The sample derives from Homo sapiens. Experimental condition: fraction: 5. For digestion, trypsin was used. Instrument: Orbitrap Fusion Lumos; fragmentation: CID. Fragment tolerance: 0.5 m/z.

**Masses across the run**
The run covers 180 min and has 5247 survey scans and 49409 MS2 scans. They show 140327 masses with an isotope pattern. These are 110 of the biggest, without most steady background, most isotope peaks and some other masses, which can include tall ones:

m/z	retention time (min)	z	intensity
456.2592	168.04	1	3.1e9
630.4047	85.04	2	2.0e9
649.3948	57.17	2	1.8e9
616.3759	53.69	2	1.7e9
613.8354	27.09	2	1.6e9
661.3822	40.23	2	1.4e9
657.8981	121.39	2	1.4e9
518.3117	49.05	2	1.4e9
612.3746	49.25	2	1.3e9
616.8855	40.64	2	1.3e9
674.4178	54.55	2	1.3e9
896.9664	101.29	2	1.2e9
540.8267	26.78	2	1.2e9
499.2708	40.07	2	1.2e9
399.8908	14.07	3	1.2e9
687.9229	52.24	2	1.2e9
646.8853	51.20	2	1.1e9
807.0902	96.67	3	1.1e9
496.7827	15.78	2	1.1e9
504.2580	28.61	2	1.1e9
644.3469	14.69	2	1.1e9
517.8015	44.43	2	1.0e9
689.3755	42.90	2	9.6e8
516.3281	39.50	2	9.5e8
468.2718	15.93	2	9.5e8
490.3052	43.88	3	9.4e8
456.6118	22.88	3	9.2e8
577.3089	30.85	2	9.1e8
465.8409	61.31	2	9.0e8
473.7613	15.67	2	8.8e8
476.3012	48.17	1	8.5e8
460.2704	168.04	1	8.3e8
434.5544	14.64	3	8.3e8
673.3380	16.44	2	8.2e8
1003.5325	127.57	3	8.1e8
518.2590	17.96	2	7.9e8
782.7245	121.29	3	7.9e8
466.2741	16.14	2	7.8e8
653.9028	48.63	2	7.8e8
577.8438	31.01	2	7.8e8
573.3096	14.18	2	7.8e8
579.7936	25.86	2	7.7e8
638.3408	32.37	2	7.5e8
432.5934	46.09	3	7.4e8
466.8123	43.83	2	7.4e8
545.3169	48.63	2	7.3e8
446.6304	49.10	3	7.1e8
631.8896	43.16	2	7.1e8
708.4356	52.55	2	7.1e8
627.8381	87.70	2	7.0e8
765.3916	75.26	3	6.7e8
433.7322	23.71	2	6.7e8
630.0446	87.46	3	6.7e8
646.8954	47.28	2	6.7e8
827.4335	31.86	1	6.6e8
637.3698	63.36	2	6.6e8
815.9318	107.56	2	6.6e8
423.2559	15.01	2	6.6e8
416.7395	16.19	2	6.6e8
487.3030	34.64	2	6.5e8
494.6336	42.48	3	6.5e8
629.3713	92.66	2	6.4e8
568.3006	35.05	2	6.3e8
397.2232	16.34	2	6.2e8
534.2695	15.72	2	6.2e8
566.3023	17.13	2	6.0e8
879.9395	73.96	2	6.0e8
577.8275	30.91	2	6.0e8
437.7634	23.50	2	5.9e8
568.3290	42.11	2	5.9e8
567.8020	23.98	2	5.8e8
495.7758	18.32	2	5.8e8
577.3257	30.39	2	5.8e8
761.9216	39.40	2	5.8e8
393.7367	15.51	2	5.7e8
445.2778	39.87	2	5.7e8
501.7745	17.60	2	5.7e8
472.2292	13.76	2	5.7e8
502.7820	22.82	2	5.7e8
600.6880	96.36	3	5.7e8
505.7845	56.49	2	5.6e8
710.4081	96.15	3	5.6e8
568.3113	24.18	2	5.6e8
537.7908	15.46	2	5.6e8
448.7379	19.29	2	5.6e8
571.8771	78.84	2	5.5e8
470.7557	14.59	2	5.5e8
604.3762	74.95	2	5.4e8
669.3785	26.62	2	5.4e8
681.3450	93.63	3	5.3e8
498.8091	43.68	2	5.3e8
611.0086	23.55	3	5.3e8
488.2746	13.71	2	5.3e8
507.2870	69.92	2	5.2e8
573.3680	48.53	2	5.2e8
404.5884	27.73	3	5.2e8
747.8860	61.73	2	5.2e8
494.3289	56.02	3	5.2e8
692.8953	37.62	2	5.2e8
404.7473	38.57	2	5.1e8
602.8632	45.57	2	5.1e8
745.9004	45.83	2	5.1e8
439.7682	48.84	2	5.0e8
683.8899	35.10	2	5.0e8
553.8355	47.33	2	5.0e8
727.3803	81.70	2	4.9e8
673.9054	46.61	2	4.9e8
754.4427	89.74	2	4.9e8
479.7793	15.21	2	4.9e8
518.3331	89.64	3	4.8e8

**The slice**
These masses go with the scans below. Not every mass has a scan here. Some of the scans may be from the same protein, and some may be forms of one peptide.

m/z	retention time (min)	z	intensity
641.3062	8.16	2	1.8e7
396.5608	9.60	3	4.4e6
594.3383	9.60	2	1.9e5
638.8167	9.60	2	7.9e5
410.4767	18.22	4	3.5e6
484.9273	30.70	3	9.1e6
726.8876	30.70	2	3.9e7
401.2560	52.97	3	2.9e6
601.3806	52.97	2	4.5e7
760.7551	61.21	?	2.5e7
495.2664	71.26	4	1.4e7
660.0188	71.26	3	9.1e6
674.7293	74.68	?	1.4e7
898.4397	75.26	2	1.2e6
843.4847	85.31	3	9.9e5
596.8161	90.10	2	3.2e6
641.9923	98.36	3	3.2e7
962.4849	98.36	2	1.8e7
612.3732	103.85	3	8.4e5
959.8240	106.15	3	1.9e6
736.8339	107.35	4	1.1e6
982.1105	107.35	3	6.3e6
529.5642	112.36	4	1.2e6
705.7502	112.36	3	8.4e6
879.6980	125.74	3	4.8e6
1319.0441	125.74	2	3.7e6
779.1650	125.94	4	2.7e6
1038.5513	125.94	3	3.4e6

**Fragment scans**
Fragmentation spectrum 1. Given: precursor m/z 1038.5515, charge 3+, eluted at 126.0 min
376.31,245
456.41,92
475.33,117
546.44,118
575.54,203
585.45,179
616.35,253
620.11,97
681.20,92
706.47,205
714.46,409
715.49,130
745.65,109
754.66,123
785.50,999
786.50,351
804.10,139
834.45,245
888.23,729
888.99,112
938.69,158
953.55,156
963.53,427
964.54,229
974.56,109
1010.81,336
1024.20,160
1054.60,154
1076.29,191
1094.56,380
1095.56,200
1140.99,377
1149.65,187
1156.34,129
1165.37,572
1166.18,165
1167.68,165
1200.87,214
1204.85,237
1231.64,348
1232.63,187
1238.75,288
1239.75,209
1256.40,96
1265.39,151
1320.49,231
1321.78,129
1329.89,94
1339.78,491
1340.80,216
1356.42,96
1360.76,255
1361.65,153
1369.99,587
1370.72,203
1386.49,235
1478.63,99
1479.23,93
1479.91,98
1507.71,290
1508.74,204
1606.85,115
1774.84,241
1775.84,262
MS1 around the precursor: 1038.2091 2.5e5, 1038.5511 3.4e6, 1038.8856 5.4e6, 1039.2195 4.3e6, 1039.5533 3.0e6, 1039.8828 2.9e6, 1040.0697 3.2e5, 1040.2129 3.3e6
Hits:
1. [TMT6plex]-IIEEAPATIATPAVFEHMEQC[Carbamidomethyl]AVK[TMT6plex] 99%
Source protein: Acetyl-CoA carboxylase 1 (ACACA, Q13085)
Assignments: 376.31 y1, 456.41 b2, 475.33 y2, 546.44 y3, 585.45 b3, 616.35 y8++, 706.47 y4, 714.46 b4, 715.49 b4 13C, 754.66 b13++ or y10++, 785.50 b5, 786.50 b5 13C, 804.10 b14++ or y11++, 834.45 y5, 888.23 y13++, 938.69 y14++, 953.55 b7, 963.53 y6, 964.54 y6 13C, 1010.81 b17++, 1054.60 b8, 1076.29 b18++, 1094.56 y7, 1095.56 y7 13C, 1140.99 b19++, 1149.65 b9-H2O, 1156.34 y19-H2O++, 1165.37 y19++, 1167.68 b9, 1200.87 y20++, 1204.85 b20++, 1231.64 y8, 1232.63 y8 13C, 1238.75 b10, 1239.75 b10 13C, 1265.39 y21++, 1321.78 b11-H2O, 1329.89 y22++, 1339.78 b11, 1340.80 b11 13C, 1360.76 y9, 1361.65 y9 13C, 1369.99 b23++, 1386.49 y23++, 1507.71 y10, 1508.74 y10 13C, 1606.85 y11, 1774.84 y13, 1775.84 y13 13C

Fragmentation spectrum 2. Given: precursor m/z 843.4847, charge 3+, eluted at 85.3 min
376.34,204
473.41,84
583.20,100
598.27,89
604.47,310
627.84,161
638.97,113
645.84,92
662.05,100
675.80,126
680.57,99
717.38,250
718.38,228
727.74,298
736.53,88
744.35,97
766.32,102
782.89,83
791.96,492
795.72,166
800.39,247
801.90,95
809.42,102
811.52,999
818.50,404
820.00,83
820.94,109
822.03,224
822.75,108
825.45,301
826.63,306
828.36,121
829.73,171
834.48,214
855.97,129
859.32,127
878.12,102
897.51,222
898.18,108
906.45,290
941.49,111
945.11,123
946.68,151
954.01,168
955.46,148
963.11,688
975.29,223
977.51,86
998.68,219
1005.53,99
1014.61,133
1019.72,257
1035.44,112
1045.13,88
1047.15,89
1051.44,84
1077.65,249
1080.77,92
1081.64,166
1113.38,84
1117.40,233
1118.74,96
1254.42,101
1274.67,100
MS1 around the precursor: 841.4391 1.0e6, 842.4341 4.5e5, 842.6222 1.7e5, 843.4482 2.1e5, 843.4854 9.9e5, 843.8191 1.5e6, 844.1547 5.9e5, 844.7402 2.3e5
Hits:
1. [TMT6plex]-IREQQEQLSLQQTIIDK[TMT6plex] 99%
Source protein: TRAF family member-associated NF-kappa-B activator (TANK, Q92844)
Assignments: 376.34 y1, 604.47 y3, 627.84 b8++, 717.38 y4, 791.96 b11++, 818.50 y5, 855.97 b12++, 906.45 b13++, 946.68 y6, 963.11 b14++, 1019.72 b15++, 1274.67 y9

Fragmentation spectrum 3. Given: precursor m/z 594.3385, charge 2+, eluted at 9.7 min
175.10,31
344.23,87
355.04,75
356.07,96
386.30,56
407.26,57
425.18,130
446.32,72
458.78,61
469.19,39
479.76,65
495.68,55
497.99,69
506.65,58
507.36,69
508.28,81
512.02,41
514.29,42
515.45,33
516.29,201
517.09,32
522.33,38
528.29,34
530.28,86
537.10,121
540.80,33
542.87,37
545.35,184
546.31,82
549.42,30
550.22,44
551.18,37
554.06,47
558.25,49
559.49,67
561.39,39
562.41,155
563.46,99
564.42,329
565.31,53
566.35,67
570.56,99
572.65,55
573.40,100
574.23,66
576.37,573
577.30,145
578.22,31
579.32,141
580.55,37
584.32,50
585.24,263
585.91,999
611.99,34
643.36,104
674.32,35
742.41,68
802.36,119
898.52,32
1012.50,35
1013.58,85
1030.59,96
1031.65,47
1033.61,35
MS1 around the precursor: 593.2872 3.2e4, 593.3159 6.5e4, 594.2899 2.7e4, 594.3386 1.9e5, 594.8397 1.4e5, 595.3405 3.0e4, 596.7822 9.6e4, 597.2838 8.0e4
Hits:
1. [TMT6plex]-RQEVSSPR 99%
Source protein: TRAF family member-associated NF-kappa-B activator (TANK, Q92844)
Assignments: 175.10 y1, 386.30 b1, 446.32 y4, 514.29 b2, 528.29 y5-NH3, 545.35 y5, 546.31 y5 13C, 585.24 p-H2O++, 643.36 b3, 674.32 y6, 742.41 b4, 802.36 y7, 898.52 b6-H2O, 1013.58 b7

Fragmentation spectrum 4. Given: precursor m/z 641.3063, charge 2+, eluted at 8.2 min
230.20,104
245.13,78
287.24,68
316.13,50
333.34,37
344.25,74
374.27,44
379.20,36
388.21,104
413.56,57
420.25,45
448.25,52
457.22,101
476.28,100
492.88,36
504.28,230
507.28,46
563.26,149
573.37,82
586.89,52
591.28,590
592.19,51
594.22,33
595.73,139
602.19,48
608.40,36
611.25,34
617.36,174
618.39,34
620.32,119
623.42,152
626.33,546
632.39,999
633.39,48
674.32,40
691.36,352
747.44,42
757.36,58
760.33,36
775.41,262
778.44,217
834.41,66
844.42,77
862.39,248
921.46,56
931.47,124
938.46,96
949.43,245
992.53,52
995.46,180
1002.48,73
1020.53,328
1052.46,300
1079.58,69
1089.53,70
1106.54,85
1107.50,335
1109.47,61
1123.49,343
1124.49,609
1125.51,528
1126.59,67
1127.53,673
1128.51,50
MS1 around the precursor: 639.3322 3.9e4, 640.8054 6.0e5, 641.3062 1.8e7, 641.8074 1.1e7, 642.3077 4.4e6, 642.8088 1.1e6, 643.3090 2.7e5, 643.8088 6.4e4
Hits:
1. [TMT6plex]-GGC[Carbamidomethyl]SPSSSASR 99%
Source protein: Gap junction beta-3 protein (GJB3, O75712)
Assignments: 287.24 b1, 333.34 y3, 344.25 b2, 420.25 y4, 476.28 a3, 504.28 b3, 507.28 y5, 563.26 a4, 573.37 b4-H2O, 591.28 b4, 592.19 b4 13C, 594.22 y6, 632.39 p-H2O++, 674.32 y7-NH3, 691.36 y7, 747.44 a6, 757.36 b6-H2O, 760.33 y8-H2O, 775.41 b6, 778.44 y8, 834.41 a7, 844.42 b7-H2O, 862.39 b7, 931.47 b8-H2O, 938.46 y9, 949.43 b8, 992.53 a9, 995.46 y10, 1002.48 b9-H2O, 1020.53 b9, 1079.58 a10, 1089.53 b10-H2O, 1107.50 b10

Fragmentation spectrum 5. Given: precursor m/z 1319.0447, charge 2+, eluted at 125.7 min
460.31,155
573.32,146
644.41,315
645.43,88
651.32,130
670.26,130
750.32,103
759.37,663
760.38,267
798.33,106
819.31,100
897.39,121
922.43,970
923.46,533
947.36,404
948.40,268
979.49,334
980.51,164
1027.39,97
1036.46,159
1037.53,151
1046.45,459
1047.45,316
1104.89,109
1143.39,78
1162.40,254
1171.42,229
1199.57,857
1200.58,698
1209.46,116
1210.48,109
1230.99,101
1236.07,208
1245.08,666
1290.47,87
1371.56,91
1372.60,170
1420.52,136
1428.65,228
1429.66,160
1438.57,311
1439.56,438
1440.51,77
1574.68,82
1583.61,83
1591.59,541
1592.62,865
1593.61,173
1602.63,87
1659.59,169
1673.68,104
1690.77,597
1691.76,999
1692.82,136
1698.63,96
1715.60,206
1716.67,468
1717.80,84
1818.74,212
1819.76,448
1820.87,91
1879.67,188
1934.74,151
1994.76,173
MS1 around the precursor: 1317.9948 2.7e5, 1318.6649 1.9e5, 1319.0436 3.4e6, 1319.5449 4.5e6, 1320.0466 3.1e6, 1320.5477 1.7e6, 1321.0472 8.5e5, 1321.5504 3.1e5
Hits:
1. [TMT6plex]-DDLADYGGYDGGYVQDYEDFM 99%
Source protein: Eukaryotic translation initiation factor 3 subunit J (EIF3J, O75822)
Assignments: 460.31 b2, 573.32 b3, 644.41 b4, 645.43 b4 13C, 759.37 b5, 760.38 b5 13C, 819.31 y6, 922.43 b6, 923.46 b6 13C, 947.36 y7, 948.40 y7 13C, 979.49 b7, 980.51 b7 13C, 1036.46 b8, 1046.45 y8, 1047.45 y8 13C, 1199.57 b9, 1200.58 b9 13C, 1209.46 y9, 1210.48 y9 13C, 1371.56 b11, 1420.52 y12-H2O, 1428.65 b12, 1429.66 b12 13C, 1438.57 y12, 1583.61 y13-H2O, 1591.59 b13, 1690.77 b14, 1698.63 y15-NH3, 1715.60 y15, 1818.74 b15

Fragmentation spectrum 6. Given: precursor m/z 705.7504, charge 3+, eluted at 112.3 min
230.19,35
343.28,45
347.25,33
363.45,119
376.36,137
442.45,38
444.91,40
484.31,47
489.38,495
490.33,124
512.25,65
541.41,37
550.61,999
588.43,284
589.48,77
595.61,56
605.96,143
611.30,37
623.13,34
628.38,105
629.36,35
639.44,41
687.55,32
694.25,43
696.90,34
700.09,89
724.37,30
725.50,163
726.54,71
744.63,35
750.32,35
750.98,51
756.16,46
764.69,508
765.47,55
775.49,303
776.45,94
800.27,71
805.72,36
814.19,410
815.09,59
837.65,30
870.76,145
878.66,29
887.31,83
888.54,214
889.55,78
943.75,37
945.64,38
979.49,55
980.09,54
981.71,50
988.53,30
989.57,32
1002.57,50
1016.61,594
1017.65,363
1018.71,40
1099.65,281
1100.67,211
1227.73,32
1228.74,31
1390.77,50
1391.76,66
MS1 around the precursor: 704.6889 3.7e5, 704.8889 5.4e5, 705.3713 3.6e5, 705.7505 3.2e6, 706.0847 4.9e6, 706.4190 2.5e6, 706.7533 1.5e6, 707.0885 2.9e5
Hits:
1. [TMT6plex]-IVGEFLQPGGYHVLK[TMT6plex] 99%
Source protein: Squalene monooxygenase (SQLE, Q14534)
Assignments: 343.28 b1, 363.45 y4++, 376.36 y1, 442.45 b2, 489.38 y2, 490.33 y2 13C, 550.61 y8++, 588.43 y3, 589.48 y3 13C, 628.38 b4, 629.36 b4 13C, 700.09 p-H2O+++, 725.50 y4, 726.54 y4 13C, 744.63 y11++, 764.69 b12++, 775.49 b5, 776.45 b5 13C, 814.19 b13++, 837.65 y13++, 870.76 b14++, 887.31 y14++, 888.54 y5 or b6, 945.64 y6, 1002.57 y7, 1016.61 b7, 1017.65 b7 13C, 1099.65 y8, 1100.67 y8 13C, 1390.77 b11

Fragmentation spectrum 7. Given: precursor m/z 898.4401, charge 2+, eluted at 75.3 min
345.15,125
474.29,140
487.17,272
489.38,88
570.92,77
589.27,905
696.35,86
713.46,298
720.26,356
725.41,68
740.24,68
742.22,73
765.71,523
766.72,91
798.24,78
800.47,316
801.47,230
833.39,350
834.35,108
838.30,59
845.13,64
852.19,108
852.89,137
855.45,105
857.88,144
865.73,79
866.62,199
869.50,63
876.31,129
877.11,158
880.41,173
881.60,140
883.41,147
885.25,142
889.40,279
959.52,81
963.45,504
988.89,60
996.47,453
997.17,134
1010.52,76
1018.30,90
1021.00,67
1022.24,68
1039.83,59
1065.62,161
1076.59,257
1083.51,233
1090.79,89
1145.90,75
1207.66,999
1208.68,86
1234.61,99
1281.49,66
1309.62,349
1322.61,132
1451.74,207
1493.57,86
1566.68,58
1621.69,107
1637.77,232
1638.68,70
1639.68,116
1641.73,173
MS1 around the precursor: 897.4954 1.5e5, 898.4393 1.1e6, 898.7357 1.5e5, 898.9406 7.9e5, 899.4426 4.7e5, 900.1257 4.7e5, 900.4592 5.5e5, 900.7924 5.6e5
Hits:
1. [TMT6plex]-DEDMLYSPELAQR 99%
Source protein: WW domain-binding protein 11 (WBP11, Q9Y2W2)
Assignments: 345.15 b1, 474.29 b2, 487.17 y4, 589.27 b3, 696.35 y6-NH3, 713.46 y6, 720.26 b4, 800.47 y7, 833.39 b5, 834.35 b5 13C, 889.40 p-H2O++, 963.45 y8, 996.47 b6, 1076.59 y9, 1083.51 b7, 1207.66 y10, 1208.68 y10 13C, 1309.62 b9, 1322.61 y11, 1451.74 y12, 1493.57 b11, 1621.69 b12

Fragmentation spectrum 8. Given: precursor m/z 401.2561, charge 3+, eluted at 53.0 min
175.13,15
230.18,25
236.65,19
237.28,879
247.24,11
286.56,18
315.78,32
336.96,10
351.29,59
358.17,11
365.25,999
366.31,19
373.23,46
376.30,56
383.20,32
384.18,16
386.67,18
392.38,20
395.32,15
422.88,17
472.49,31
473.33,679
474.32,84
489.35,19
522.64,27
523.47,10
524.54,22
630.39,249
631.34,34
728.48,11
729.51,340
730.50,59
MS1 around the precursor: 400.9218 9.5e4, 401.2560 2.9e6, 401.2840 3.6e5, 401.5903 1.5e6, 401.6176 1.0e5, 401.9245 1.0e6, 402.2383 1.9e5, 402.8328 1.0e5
Hits:
1. [TMT6plex]-SLEAVPK[TMT6plex] 98%
Source protein: TBC1 domain family member 2A (TBC1D2, Q9BYX2)
Assignments: 237.28 y2++, 315.78 b4++, 365.25 b5++, 376.30 y1, 473.33 y2, 474.32 y2 13C, 630.39 b4, 631.34 b4 13C, 729.51 b5, 730.50 b5 13C

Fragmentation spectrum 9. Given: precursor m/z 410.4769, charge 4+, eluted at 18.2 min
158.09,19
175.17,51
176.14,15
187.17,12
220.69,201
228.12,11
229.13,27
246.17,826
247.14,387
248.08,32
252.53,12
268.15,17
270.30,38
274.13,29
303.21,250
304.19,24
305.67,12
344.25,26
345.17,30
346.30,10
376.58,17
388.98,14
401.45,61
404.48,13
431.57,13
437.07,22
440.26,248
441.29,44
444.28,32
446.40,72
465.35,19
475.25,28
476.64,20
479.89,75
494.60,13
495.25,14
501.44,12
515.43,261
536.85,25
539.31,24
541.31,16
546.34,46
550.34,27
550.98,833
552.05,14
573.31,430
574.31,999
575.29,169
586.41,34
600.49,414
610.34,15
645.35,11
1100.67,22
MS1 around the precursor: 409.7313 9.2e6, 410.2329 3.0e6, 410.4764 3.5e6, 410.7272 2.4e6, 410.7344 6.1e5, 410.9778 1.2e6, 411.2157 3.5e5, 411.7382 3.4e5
Hits:
1. [TMT6plex]-TRAEAEAAAVHGAR 99%
Source protein: RNA-binding protein 26 (RBM26, Q5T8P6)
Assignments: 175.17 y1, 220.69 y4++, 229.13 y2-NH3, 246.17 y2, 270.30 y5++, 303.21 y3, 344.25 b4++, 437.07 y13+++, 440.26 y4, 444.28 b6++, 476.64 y10++, 479.89 b7++, 515.43 b8++, 539.31 y5, 550.98 b9++, 600.49 b10++, 1100.67 b9

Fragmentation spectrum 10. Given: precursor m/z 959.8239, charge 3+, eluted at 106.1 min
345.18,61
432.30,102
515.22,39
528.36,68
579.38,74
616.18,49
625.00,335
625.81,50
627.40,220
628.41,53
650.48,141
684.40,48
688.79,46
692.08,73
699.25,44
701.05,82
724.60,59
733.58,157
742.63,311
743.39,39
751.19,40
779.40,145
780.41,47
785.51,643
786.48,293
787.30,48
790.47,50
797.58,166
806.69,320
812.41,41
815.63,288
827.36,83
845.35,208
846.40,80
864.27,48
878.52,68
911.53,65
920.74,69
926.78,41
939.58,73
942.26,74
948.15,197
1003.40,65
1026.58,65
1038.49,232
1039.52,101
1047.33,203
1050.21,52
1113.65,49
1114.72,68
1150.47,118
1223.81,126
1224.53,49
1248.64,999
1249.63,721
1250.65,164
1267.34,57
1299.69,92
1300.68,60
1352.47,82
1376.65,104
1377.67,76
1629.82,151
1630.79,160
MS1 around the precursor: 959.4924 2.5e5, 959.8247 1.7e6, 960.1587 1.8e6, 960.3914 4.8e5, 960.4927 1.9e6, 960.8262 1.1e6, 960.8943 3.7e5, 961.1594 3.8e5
Hits:
1. [TMT6plex]-GQIVGTPGSSGETTQPIC[Carbamidomethyl]VEAFSGLR 99%
Source protein: Protein MCM10 homolog (MCM10, Q7L590)
Assignments: 345.18 y3, 432.30 y4, 528.36 b3, 579.38 y5, 625.00 y11++, 627.40 b4, 628.41 b4 13C, 650.48 y6 or b12++, 684.40 b5, 688.79 y12++, 701.05 b13++, 742.63 b14-H2O++, 779.40 y7, 780.41 y7 13C, 785.51 b6, 786.48 b6 13C, 806.69 b15-H2O++, 815.63 b15++, 878.52 y8, 939.58 b8, 1026.58 b9, 1038.49 y9, 1039.52 y9 13C, 1047.33 y20++, 1050.21 b19++, 1113.65 b10, 1114.72 b20++, 1150.47 b21++, 1223.81 b22++, 1248.64 y11, 1249.63 y11 13C, 1267.34 b23++, 1299.69 b12, 1300.68 b12 13C, 1352.47 b25++, 1376.65 y12, 1377.67 y12 13C, 1629.82 b15, 1630.79 b15 13C

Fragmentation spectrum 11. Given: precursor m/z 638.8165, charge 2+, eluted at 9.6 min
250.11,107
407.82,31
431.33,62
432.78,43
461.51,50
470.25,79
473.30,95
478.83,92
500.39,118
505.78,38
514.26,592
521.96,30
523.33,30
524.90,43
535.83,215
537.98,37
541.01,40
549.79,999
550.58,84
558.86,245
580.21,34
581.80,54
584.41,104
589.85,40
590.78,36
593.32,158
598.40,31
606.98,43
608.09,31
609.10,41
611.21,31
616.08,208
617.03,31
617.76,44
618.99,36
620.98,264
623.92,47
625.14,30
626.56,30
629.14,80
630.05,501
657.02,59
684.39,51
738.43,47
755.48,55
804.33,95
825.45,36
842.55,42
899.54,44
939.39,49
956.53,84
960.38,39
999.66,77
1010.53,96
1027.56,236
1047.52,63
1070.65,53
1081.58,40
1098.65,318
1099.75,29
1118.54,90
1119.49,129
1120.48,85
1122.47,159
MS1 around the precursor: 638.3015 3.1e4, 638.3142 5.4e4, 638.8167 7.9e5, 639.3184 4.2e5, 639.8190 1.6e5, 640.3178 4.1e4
Hits:
1. [TMT6plex]-SRPNASGGAAC[Carbamidomethyl] 99%
Source protein: 2',5'-phosphodiesterase 12 (PDE12, Q6L8Q7)
Assignments: 250.11 y2, 473.30 b2, 478.83 b8++, 514.26 b9++, 549.79 b10++, 593.32 y7, 630.05 p-H2O++, 684.39 b4, 738.43 b5-NH3, 755.48 b5, 804.33 y9, 825.45 b6-NH3, 842.55 b6, 899.54 b7, 956.53 b8, 960.38 y10, 1010.53 b9-NH3, 1027.56 b9, 1070.65 a10, 1081.58 b10-NH3, 1098.65 b10, 1099.75 b10 13C

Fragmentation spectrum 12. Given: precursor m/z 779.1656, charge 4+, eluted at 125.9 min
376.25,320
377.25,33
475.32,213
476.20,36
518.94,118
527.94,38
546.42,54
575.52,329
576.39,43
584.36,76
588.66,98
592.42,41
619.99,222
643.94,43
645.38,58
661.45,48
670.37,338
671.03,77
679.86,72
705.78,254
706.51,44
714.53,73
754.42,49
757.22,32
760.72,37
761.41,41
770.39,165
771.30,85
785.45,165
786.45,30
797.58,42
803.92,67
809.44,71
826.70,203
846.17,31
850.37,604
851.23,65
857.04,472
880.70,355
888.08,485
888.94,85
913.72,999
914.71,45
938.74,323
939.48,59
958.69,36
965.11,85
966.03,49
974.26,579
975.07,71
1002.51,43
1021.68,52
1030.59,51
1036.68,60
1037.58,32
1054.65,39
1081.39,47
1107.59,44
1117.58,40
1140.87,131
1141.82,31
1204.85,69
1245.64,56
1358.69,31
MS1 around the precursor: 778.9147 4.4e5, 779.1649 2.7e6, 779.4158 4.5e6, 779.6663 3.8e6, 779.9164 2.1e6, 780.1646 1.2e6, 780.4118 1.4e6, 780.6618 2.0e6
The same neutral mass as scan 1, at another charge and at about the same time. The peaks in common include scan 1's b19++, b20++, y1, y2, y3, y4, y13++ and y14++.
Hits:
1. [TMT6plex]-IIEEAPATIATPAVFEHMEQC[Carbamidomethyl]AVK[TMT6plex] 99%
Source protein: Acetyl-CoA carboxylase 1 (ACACA, Q13085)
Assignments: 376.25 y1, 377.25 y1 13C, 475.32 y2, 476.20 y2 13C, 546.42 y3, 619.99 b10++ or y14-H2O+++, 670.37 b11++, 706.51 y4, 714.53 b4, 785.45 b5, 786.45 b5 13C, 888.08 y13++, 938.74 y14++, 965.11 y15-H2O++, 974.26 y15++, 1030.59 y16++, 1054.65 b8, 1140.87 b19++, 1204.85 b20++

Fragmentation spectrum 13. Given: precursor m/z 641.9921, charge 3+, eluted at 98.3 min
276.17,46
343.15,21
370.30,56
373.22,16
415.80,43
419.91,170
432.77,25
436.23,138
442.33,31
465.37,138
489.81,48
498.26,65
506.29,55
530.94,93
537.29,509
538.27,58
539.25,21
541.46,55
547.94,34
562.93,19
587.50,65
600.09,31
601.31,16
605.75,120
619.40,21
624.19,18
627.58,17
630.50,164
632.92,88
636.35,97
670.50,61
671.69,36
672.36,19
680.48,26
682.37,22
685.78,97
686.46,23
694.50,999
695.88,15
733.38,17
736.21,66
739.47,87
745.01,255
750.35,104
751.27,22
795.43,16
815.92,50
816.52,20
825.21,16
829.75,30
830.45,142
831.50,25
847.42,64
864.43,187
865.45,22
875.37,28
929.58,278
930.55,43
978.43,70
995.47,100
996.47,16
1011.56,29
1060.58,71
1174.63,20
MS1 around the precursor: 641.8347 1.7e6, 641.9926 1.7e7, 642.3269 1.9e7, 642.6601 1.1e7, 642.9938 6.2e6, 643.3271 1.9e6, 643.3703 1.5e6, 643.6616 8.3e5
Hits:
1. [TMT6plex]-LVVEC[Carbamidomethyl]VMNNVTC[Carbamidomethyl]TR 99%
Source protein: Fatty acid-binding protein 5 (FABP5, Q01469)
Assignments: 276.17 y2, 343.15 b1, 432.77 y7++, 436.23 y3, 442.33 b2, 465.37 b6++, 498.26 y8++, 530.94 b7++, 537.29 y4, 538.27 y4 13C, 541.46 b3, 547.94 y9++, 636.35 y5, 670.50 b4, 694.50 b10++, 745.01 b11++, 750.35 y6, 751.27 y6 13C, 815.92 b12-H2O++, 830.45 b5, 831.50 b5 13C, 847.42 y7-NH3, 864.43 y7, 865.45 y7 13C, 875.37 b13++, 929.58 b6, 930.55 b6 13C, 978.43 y8-NH3, 995.47 y8, 996.47 y8 13C, 1060.58 b7, 1174.63 b8

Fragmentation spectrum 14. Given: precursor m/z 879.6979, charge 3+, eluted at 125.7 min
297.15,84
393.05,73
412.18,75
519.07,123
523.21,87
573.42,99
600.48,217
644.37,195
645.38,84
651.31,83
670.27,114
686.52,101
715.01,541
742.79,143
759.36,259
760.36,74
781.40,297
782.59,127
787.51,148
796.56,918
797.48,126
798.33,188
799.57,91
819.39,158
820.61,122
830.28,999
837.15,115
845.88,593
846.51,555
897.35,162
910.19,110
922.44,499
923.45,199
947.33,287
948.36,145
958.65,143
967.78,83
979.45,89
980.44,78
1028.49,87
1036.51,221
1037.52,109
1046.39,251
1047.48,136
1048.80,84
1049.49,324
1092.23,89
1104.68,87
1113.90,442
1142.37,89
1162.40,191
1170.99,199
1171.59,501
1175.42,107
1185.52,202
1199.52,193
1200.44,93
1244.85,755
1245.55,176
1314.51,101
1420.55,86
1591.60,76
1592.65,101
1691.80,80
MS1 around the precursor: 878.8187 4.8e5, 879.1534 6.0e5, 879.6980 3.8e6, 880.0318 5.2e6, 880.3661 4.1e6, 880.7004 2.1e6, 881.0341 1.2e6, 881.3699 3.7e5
The same neutral mass as scan 5, at another charge and at about the same time. Shared peaks include that scan's b6, b7, b8, b9, b13, y6, y7 and y8.
Hits:
1. [TMT6plex]-DDLADYGGYDGGYVQDYEDFM 99%
Source protein: Eukaryotic translation initiation factor 3 subunit J (EIF3J, O75822)
Assignments: 297.15 y2, 412.18 y3, 523.21 y4-H2O, 573.42 b3, 644.37 b4, 645.38 b4 13C, 686.52 b11++, 715.01 b12++, 759.36 b5, 760.36 b5 13C, 787.51 b13-H2O++, 796.56 b13++, 819.39 y6, 845.88 b14++, 910.19 b15++, 922.44 b6, 923.45 b6 13C, 947.33 y7, 948.36 y7 13C, 958.65 b16-H2O++, 967.78 b16++, 979.45 b7, 1028.49 y8-H2O, 1036.51 b8, 1037.52 b8 13C, 1046.39 y8, 1047.48 y8 13C, 1048.80 b17++, 1104.68 b18-H2O++, 1113.90 b18++, 1170.99 b19++, 1199.52 b9, 1200.44 b9 13C, 1244.85 b20++, 1314.51 b10, 1420.55 y12-H2O, 1591.60 b13

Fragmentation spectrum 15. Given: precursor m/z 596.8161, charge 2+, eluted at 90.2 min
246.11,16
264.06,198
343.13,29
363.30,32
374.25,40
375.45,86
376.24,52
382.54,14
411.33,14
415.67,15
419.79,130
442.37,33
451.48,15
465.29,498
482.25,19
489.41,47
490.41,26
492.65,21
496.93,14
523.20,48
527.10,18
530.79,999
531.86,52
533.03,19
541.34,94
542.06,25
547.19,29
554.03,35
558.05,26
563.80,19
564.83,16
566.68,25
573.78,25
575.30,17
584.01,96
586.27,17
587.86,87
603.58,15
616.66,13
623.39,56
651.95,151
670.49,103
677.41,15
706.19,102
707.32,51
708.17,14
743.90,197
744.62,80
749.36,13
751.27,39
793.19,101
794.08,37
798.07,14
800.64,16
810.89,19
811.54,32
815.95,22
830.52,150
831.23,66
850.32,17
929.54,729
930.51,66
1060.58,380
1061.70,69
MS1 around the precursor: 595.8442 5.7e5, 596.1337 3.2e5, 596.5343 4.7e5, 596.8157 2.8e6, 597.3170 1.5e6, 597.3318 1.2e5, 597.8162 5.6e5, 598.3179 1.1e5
Compared with scan 13, the neutral mass is about 731.34 Da lighter. Shared peaks include scan 13's b1, b2, b3, b4, b5, b6 and b7. Shifted by that mass: scan 13's y8 to 264.06 (y2 here).
Hits:
1. [TMT6plex]-LVVEC[Carbamidomethyl]VMN 99%
Source protein: Fatty acid-binding protein 5 (FABP5, Q01469)
Assignments: 264.06 y2, 343.13 b1, 363.30 y3, 442.37 b2, 523.20 y4, 541.34 b3, 587.86 p-H2O++, 670.49 b4, 751.27 y6, 830.52 b5, 929.54 b6, 930.51 b6 13C, 1060.58 b7, 1061.70 b7 13C

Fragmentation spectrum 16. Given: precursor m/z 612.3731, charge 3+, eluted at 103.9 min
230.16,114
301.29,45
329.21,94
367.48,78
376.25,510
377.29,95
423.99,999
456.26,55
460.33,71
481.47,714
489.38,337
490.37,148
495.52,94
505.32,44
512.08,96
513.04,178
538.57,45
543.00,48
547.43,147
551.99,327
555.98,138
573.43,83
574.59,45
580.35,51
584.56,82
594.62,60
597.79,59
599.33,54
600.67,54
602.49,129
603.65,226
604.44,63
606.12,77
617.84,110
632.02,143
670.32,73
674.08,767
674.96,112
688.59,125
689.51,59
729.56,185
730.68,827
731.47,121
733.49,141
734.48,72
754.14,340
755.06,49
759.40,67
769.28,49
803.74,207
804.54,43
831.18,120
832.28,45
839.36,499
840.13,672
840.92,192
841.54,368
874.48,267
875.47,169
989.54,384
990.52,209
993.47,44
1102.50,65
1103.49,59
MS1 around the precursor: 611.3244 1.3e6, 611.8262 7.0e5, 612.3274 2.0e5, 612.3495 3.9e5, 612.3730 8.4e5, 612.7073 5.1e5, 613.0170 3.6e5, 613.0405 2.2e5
Hits:
1. [TMT6plex]-VMIWDDLK[TMT6plex]K[TMT6plex] 99%
Source protein: WD repeat domain phosphoinositide-interacting protein 3 (WDR45B, Q5MNZ6)
Assignments: 301.29 a1, 329.21 b1, 367.48 y2++, 376.25 y1, 377.29 y1 13C, 423.99 y3++, 460.33 b2, 481.47 y4++, 495.52 b6++, 543.00 b7-H2O++, 551.99 b7++, 573.43 b3, 632.02 y6++, 688.59 y7++, 730.68 b8++, 733.49 y2, 734.48 y2 13C, 754.14 y8++, 759.40 b4, 874.48 b5, 875.47 b5 13C, 989.54 b6, 990.52 b6 13C, 1102.50 b7

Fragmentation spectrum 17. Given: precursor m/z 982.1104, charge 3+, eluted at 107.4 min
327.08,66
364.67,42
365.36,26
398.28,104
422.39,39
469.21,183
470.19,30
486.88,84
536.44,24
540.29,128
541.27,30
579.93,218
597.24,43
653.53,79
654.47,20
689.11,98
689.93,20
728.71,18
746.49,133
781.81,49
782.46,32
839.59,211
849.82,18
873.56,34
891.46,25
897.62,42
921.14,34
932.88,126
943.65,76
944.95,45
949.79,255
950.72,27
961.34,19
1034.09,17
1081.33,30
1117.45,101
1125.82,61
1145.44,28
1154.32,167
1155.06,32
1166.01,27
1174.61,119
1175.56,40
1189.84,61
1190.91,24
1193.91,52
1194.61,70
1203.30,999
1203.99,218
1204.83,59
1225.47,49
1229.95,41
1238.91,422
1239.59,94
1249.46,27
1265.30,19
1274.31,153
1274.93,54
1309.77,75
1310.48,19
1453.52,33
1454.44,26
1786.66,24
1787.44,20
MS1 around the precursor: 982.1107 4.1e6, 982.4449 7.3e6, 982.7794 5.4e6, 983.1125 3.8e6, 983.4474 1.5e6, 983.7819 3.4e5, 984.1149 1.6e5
Hits:
1. [Acetyl]-AAAAAAAGDS[Phospho]DSWDADAFSVEDPVRK[TMT6plex] 55%
2. [Acetyl]-AAAAAAAGDSDS[Phospho]WDADAFSVEDPVRK[TMT6plex] 45%
Source protein: Eukaryotic translation initiation factor 3 subunit J (EIF3J, O75822)
Assignments for the leading candidate: 327.08 b4, 364.67 y4++, 398.28 b5, 422.39 y5++, 469.21 b6, 470.19 b6 13C, 486.88 y6++, 536.44 y7++, 540.29 b7, 541.27 b7 13C, 579.93 y8++, 597.24 b8, 653.53 y9++, 689.11 y10++, 746.49 y11++, 839.59 y13++, 873.56 y22+++, 932.88 y14++, 949.79 p-H3PO4+++, 1081.33 b12, 1117.45 y17++, 1125.82 y18-H3PO4++, 1154.32 y19-H3PO4++, 1174.61 y18++, 1189.84 y20-H3PO4++, 1203.30 y19++, 1238.91 y20++, 1249.46 b13-H2O, 1274.31 y21++, 1309.77 y22++, 1453.52 b15, 1454.44 b15 13C, 1786.66 b18

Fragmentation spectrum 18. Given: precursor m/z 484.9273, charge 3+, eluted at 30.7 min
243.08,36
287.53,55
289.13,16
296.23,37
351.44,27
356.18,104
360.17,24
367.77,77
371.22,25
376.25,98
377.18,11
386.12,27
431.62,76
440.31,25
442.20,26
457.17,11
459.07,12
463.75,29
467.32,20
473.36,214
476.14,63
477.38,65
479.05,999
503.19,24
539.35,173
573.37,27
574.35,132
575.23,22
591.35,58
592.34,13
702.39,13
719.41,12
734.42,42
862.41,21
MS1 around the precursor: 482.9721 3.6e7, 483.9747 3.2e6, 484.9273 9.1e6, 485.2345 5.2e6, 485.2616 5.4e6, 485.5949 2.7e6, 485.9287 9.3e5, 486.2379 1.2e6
Hits:
1. [TMT6plex]-C[Carbamidomethyl]IAC[Carbamidomethyl]QNTK[TMT6plex] 99%
Source protein: E3 SUMO-protein ligase RanBP2 (RANBP2, P49792)
Assignments: 296.23 y3++, 360.17 y4++, 367.77 b4++, 376.25 y1, 377.18 y1 13C, 440.31 y5++, 477.38 y2, 479.05 p-H2O+++, 503.19 b2, 539.35 b7++, 573.37 y3-H2O, 574.35 b3, 575.23 b3 13C, 591.35 y3, 592.34 y3 13C, 719.41 y4, 734.42 b4, 862.41 b5

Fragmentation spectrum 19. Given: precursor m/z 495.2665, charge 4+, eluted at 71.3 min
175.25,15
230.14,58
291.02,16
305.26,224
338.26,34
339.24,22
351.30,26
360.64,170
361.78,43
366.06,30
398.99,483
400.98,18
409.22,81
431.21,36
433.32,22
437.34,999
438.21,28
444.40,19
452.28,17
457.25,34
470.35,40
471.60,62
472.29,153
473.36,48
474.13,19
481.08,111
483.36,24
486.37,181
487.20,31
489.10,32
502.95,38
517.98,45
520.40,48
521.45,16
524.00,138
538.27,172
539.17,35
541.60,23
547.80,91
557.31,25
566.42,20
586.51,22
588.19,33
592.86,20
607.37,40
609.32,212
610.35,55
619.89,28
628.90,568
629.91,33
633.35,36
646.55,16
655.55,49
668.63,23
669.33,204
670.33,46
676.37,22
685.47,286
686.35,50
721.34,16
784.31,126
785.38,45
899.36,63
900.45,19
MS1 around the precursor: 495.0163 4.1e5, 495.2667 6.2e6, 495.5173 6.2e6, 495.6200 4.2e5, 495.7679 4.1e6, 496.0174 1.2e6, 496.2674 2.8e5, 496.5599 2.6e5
Hits:
1. [TMT6plex]-IEHLK[TMT6plex]DDMEAYR 99%
Source protein: TBC1 domain family member 2A (TBC1D2, Q9BYX2)
Assignments: 305.26 b3++, 338.26 y2, 398.99 b6+++, 409.22 y3, 437.34 b7+++, 472.29 b2, 473.36 b2 13C, 481.08 b8+++, 524.00 b9+++, 538.27 y4, 539.17 y4 13C, 547.80 b10+++, 609.32 b3, 610.35 b3 13C, 628.90 y8++, 655.55 b7++, 669.33 y5, 670.33 y5 13C, 685.47 y9++, 784.31 y6, 899.36 y7, 900.45 y7 13C

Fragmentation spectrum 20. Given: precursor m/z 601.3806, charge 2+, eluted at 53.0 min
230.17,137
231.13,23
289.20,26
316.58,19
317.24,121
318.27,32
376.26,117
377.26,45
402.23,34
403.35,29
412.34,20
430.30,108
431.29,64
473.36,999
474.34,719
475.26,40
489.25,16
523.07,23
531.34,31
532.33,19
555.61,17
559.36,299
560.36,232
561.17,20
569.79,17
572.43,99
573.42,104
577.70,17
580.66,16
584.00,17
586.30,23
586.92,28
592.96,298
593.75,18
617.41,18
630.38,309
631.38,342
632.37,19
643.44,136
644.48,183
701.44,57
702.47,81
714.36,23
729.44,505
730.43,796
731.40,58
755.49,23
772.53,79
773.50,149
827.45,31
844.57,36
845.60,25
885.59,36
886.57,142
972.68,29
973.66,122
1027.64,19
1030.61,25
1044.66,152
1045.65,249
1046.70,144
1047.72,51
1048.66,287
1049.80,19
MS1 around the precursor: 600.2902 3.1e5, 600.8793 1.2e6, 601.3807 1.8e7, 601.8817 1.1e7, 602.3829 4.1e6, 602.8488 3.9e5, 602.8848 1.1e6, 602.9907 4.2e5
Same neutral mass as scan 8, at another charge and at about the same time. Recurring here: that scan's b4, b5, y1 and y2.
Hits:
1. [TMT6plex]-SLEAVPK[TMT6plex] 99%
Source protein: TBC1 domain family member 2A (TBC1D2, Q9BYX2)
Assignments: 289.20 a1, 317.24 b1, 376.26 y1, 402.23 a2, 430.30 b2, 473.36 y2, 531.34 a3, 559.36 b3, 572.43 y3, 630.38 b4, 643.44 y4, 701.44 a5, 729.44 b5, 755.49 y5-NH3, 772.53 y5, 885.59 y6

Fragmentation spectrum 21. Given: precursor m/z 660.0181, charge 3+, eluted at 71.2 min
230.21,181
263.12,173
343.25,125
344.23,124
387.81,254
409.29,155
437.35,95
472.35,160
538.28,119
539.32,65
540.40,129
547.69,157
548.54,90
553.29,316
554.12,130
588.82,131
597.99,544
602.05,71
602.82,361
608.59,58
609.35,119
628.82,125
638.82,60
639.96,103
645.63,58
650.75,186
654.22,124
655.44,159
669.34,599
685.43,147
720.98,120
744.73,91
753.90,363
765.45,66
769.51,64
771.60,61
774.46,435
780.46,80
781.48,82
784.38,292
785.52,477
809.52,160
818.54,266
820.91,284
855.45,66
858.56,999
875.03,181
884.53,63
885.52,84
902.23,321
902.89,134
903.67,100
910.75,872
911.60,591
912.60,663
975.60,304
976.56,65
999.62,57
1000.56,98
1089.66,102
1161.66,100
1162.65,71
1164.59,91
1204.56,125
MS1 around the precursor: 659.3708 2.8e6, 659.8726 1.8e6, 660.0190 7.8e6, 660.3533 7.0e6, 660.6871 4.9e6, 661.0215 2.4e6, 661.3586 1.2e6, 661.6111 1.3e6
The same neutral mass as scan 19, in a different charge state and at about the same time. Recurring here: that scan's b3, b7++, y3, y4, y5, y6, y8++ and y9++.
Hits:
1. [TMT6plex]-IEHLK[TMT6plex]DDMEAYR 99%
Source protein: TBC1 domain family member 2A (TBC1D2, Q9BYX2)
Assignments: 343.25 b1, 409.29 y3, 472.35 b2, 538.28 y4, 597.99 b6++, 602.05 b11+++, 609.35 b3, 628.82 y8++, 654.22 p-H2O+++, 655.44 b7++, 669.34 y5, 685.43 y9++, 720.98 b8++, 753.90 y10++, 784.38 y6, 785.52 b9++, 809.52 y11-H2O++, 818.54 y11++, 820.91 b10++, 902.23 b11++

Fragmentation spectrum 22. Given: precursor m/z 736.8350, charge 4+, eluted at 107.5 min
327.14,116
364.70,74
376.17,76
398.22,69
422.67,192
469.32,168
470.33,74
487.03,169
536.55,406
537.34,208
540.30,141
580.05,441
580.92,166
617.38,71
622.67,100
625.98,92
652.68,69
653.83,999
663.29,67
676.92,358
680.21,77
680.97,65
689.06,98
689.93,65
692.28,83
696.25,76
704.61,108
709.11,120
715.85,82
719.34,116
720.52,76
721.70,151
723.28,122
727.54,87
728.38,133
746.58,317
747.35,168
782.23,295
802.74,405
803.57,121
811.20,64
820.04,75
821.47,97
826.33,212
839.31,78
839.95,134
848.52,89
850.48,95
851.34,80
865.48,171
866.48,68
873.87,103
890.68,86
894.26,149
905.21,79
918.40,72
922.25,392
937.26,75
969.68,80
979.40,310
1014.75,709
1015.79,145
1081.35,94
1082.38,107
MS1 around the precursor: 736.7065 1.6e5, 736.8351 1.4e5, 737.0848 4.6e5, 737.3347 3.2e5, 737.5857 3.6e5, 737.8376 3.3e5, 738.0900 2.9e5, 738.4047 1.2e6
Hits:
1. [Acetyl]-AAAAAAAGDS[Phospho]DSWDADAFSVEDPVRK[TMT6plex] 55%
2. [Acetyl]-AAAAAAAGDSDS[Phospho]WDADAFSVEDPVRK[TMT6plex] 40%
Source protein: Eukaryotic translation initiation factor 3 subunit J (EIF3J, O75822)
Assignments for the leading candidate: 327.14 b4, 364.70 y4++, 376.17 y1, 398.22 b5, 469.32 b6, 487.03 y6++, 536.55 y7++, 540.30 b7, 580.05 y8++, 689.06 y10++, 727.54 b15++, 728.38 y4, 746.58 y11++, 782.23 y12++, 802.74 y19+++, 839.31 y13++, 894.26 b18++, 1081.35 b12

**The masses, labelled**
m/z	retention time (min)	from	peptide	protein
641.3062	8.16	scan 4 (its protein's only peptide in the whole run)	[TMT6plex]-GGC[Carbamidomethyl]SPSSSASR	GJB3 (rests on one peptide)
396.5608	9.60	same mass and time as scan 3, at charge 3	[TMT6plex]-RQEVSSPR	TANK
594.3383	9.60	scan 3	[TMT6plex]-RQEVSSPR	TANK
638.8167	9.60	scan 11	[TMT6plex]-SRPNASGGAAC[Carbamidomethyl]	PDE12
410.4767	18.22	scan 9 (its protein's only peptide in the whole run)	[TMT6plex]-TRAEAEAAAVHGAR	RBM26 (rests on one peptide)
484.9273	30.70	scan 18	[TMT6plex]-C[Carbamidomethyl]IAC[Carbamidomethyl]QNTK[TMT6plex]	RANBP2
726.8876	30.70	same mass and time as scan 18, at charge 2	[TMT6plex]-C[Carbamidomethyl]IAC[Carbamidomethyl]QNTK[TMT6plex]	RANBP2
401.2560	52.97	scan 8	[TMT6plex]-SLEAVPK[TMT6plex]	TBC1D2
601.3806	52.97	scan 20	[TMT6plex]-SLEAVPK[TMT6plex]	TBC1D2
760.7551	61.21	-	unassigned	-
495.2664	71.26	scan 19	[TMT6plex]-IEHLK[TMT6plex]DDMEAYR	TBC1D2
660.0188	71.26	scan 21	[TMT6plex]-IEHLK[TMT6plex]DDMEAYR	TBC1D2
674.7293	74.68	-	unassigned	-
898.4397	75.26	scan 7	[TMT6plex]-DEDMLYSPELAQR	WBP11
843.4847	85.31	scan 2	[TMT6plex]-IREQQEQLSLQQTIIDK[TMT6plex]	TANK
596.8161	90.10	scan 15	[TMT6plex]-LVVEC[Carbamidomethyl]VMN	FABP5
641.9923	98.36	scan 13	[TMT6plex]-LVVEC[Carbamidomethyl]VMNNVTC[Carbamidomethyl]TR	FABP5
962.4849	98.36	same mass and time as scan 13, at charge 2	[TMT6plex]-LVVEC[Carbamidomethyl]VMNNVTC[Carbamidomethyl]TR	FABP5
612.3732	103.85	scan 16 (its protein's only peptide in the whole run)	[TMT6plex]-VMIWDDLK[TMT6plex]K[TMT6plex]	WDR45B (rests on one peptide)
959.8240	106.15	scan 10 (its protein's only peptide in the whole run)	[TMT6plex]-GQIVGTPGSSGETTQPIC[Carbamidomethyl]VEAFSGLR	MCM10 (rests on one peptide)
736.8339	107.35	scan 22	[Acetyl]-AAAAAAAGDS[Phospho]DSWDADAFSVEDPVRK[TMT6plex] (site uncertain)	EIF3J
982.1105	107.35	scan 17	[Acetyl]-AAAAAAAGDS[Phospho]DSWDADAFSVEDPVRK[TMT6plex] (site uncertain)	EIF3J
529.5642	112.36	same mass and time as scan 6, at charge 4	[TMT6plex]-IVGEFLQPGGYHVLK[TMT6plex]	SQLE
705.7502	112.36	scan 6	[TMT6plex]-IVGEFLQPGGYHVLK[TMT6plex]	SQLE
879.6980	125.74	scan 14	[TMT6plex]-DDLADYGGYDGGYVQDYEDFM	EIF3J
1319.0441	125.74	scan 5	[TMT6plex]-DDLADYGGYDGGYVQDYEDFM	EIF3J
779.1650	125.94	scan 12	[TMT6plex]-IIEEAPATIATPAVFEHMEQC[Carbamidomethyl]AVK[TMT6plex]	ACACA
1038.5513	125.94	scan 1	[TMT6plex]-IIEEAPATIATPAVFEHMEQC[Carbamidomethyl]AVK[TMT6plex]	ACACA

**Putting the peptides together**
- Scans 2 and 3: 2 peptides of TRAF family member-associated NF-kappa-B activator (TANK, Q92844). These scans cover residues 41-57 and 112-119 of its 425 residues.
- Scans 5, 14, 17 and 22: 2 peptides of Eukaryotic translation initiation factor 3 subunit J (EIF3J, O75822). These scans cover residues 2-27 and 238-258 of its 258 residues.
- Scans 8, 19, 20 and 21: 2 peptides of TBC1 domain family member 2A (TBC1D2, Q9BYX2). These scans cover residues 40-46 and 454-465 of its 928 residues.
- Scans 13 and 15: 2 peptides of Fatty acid-binding protein 5 (FABP5, Q01469). These scans cover residues 116-129 of its 135 residues.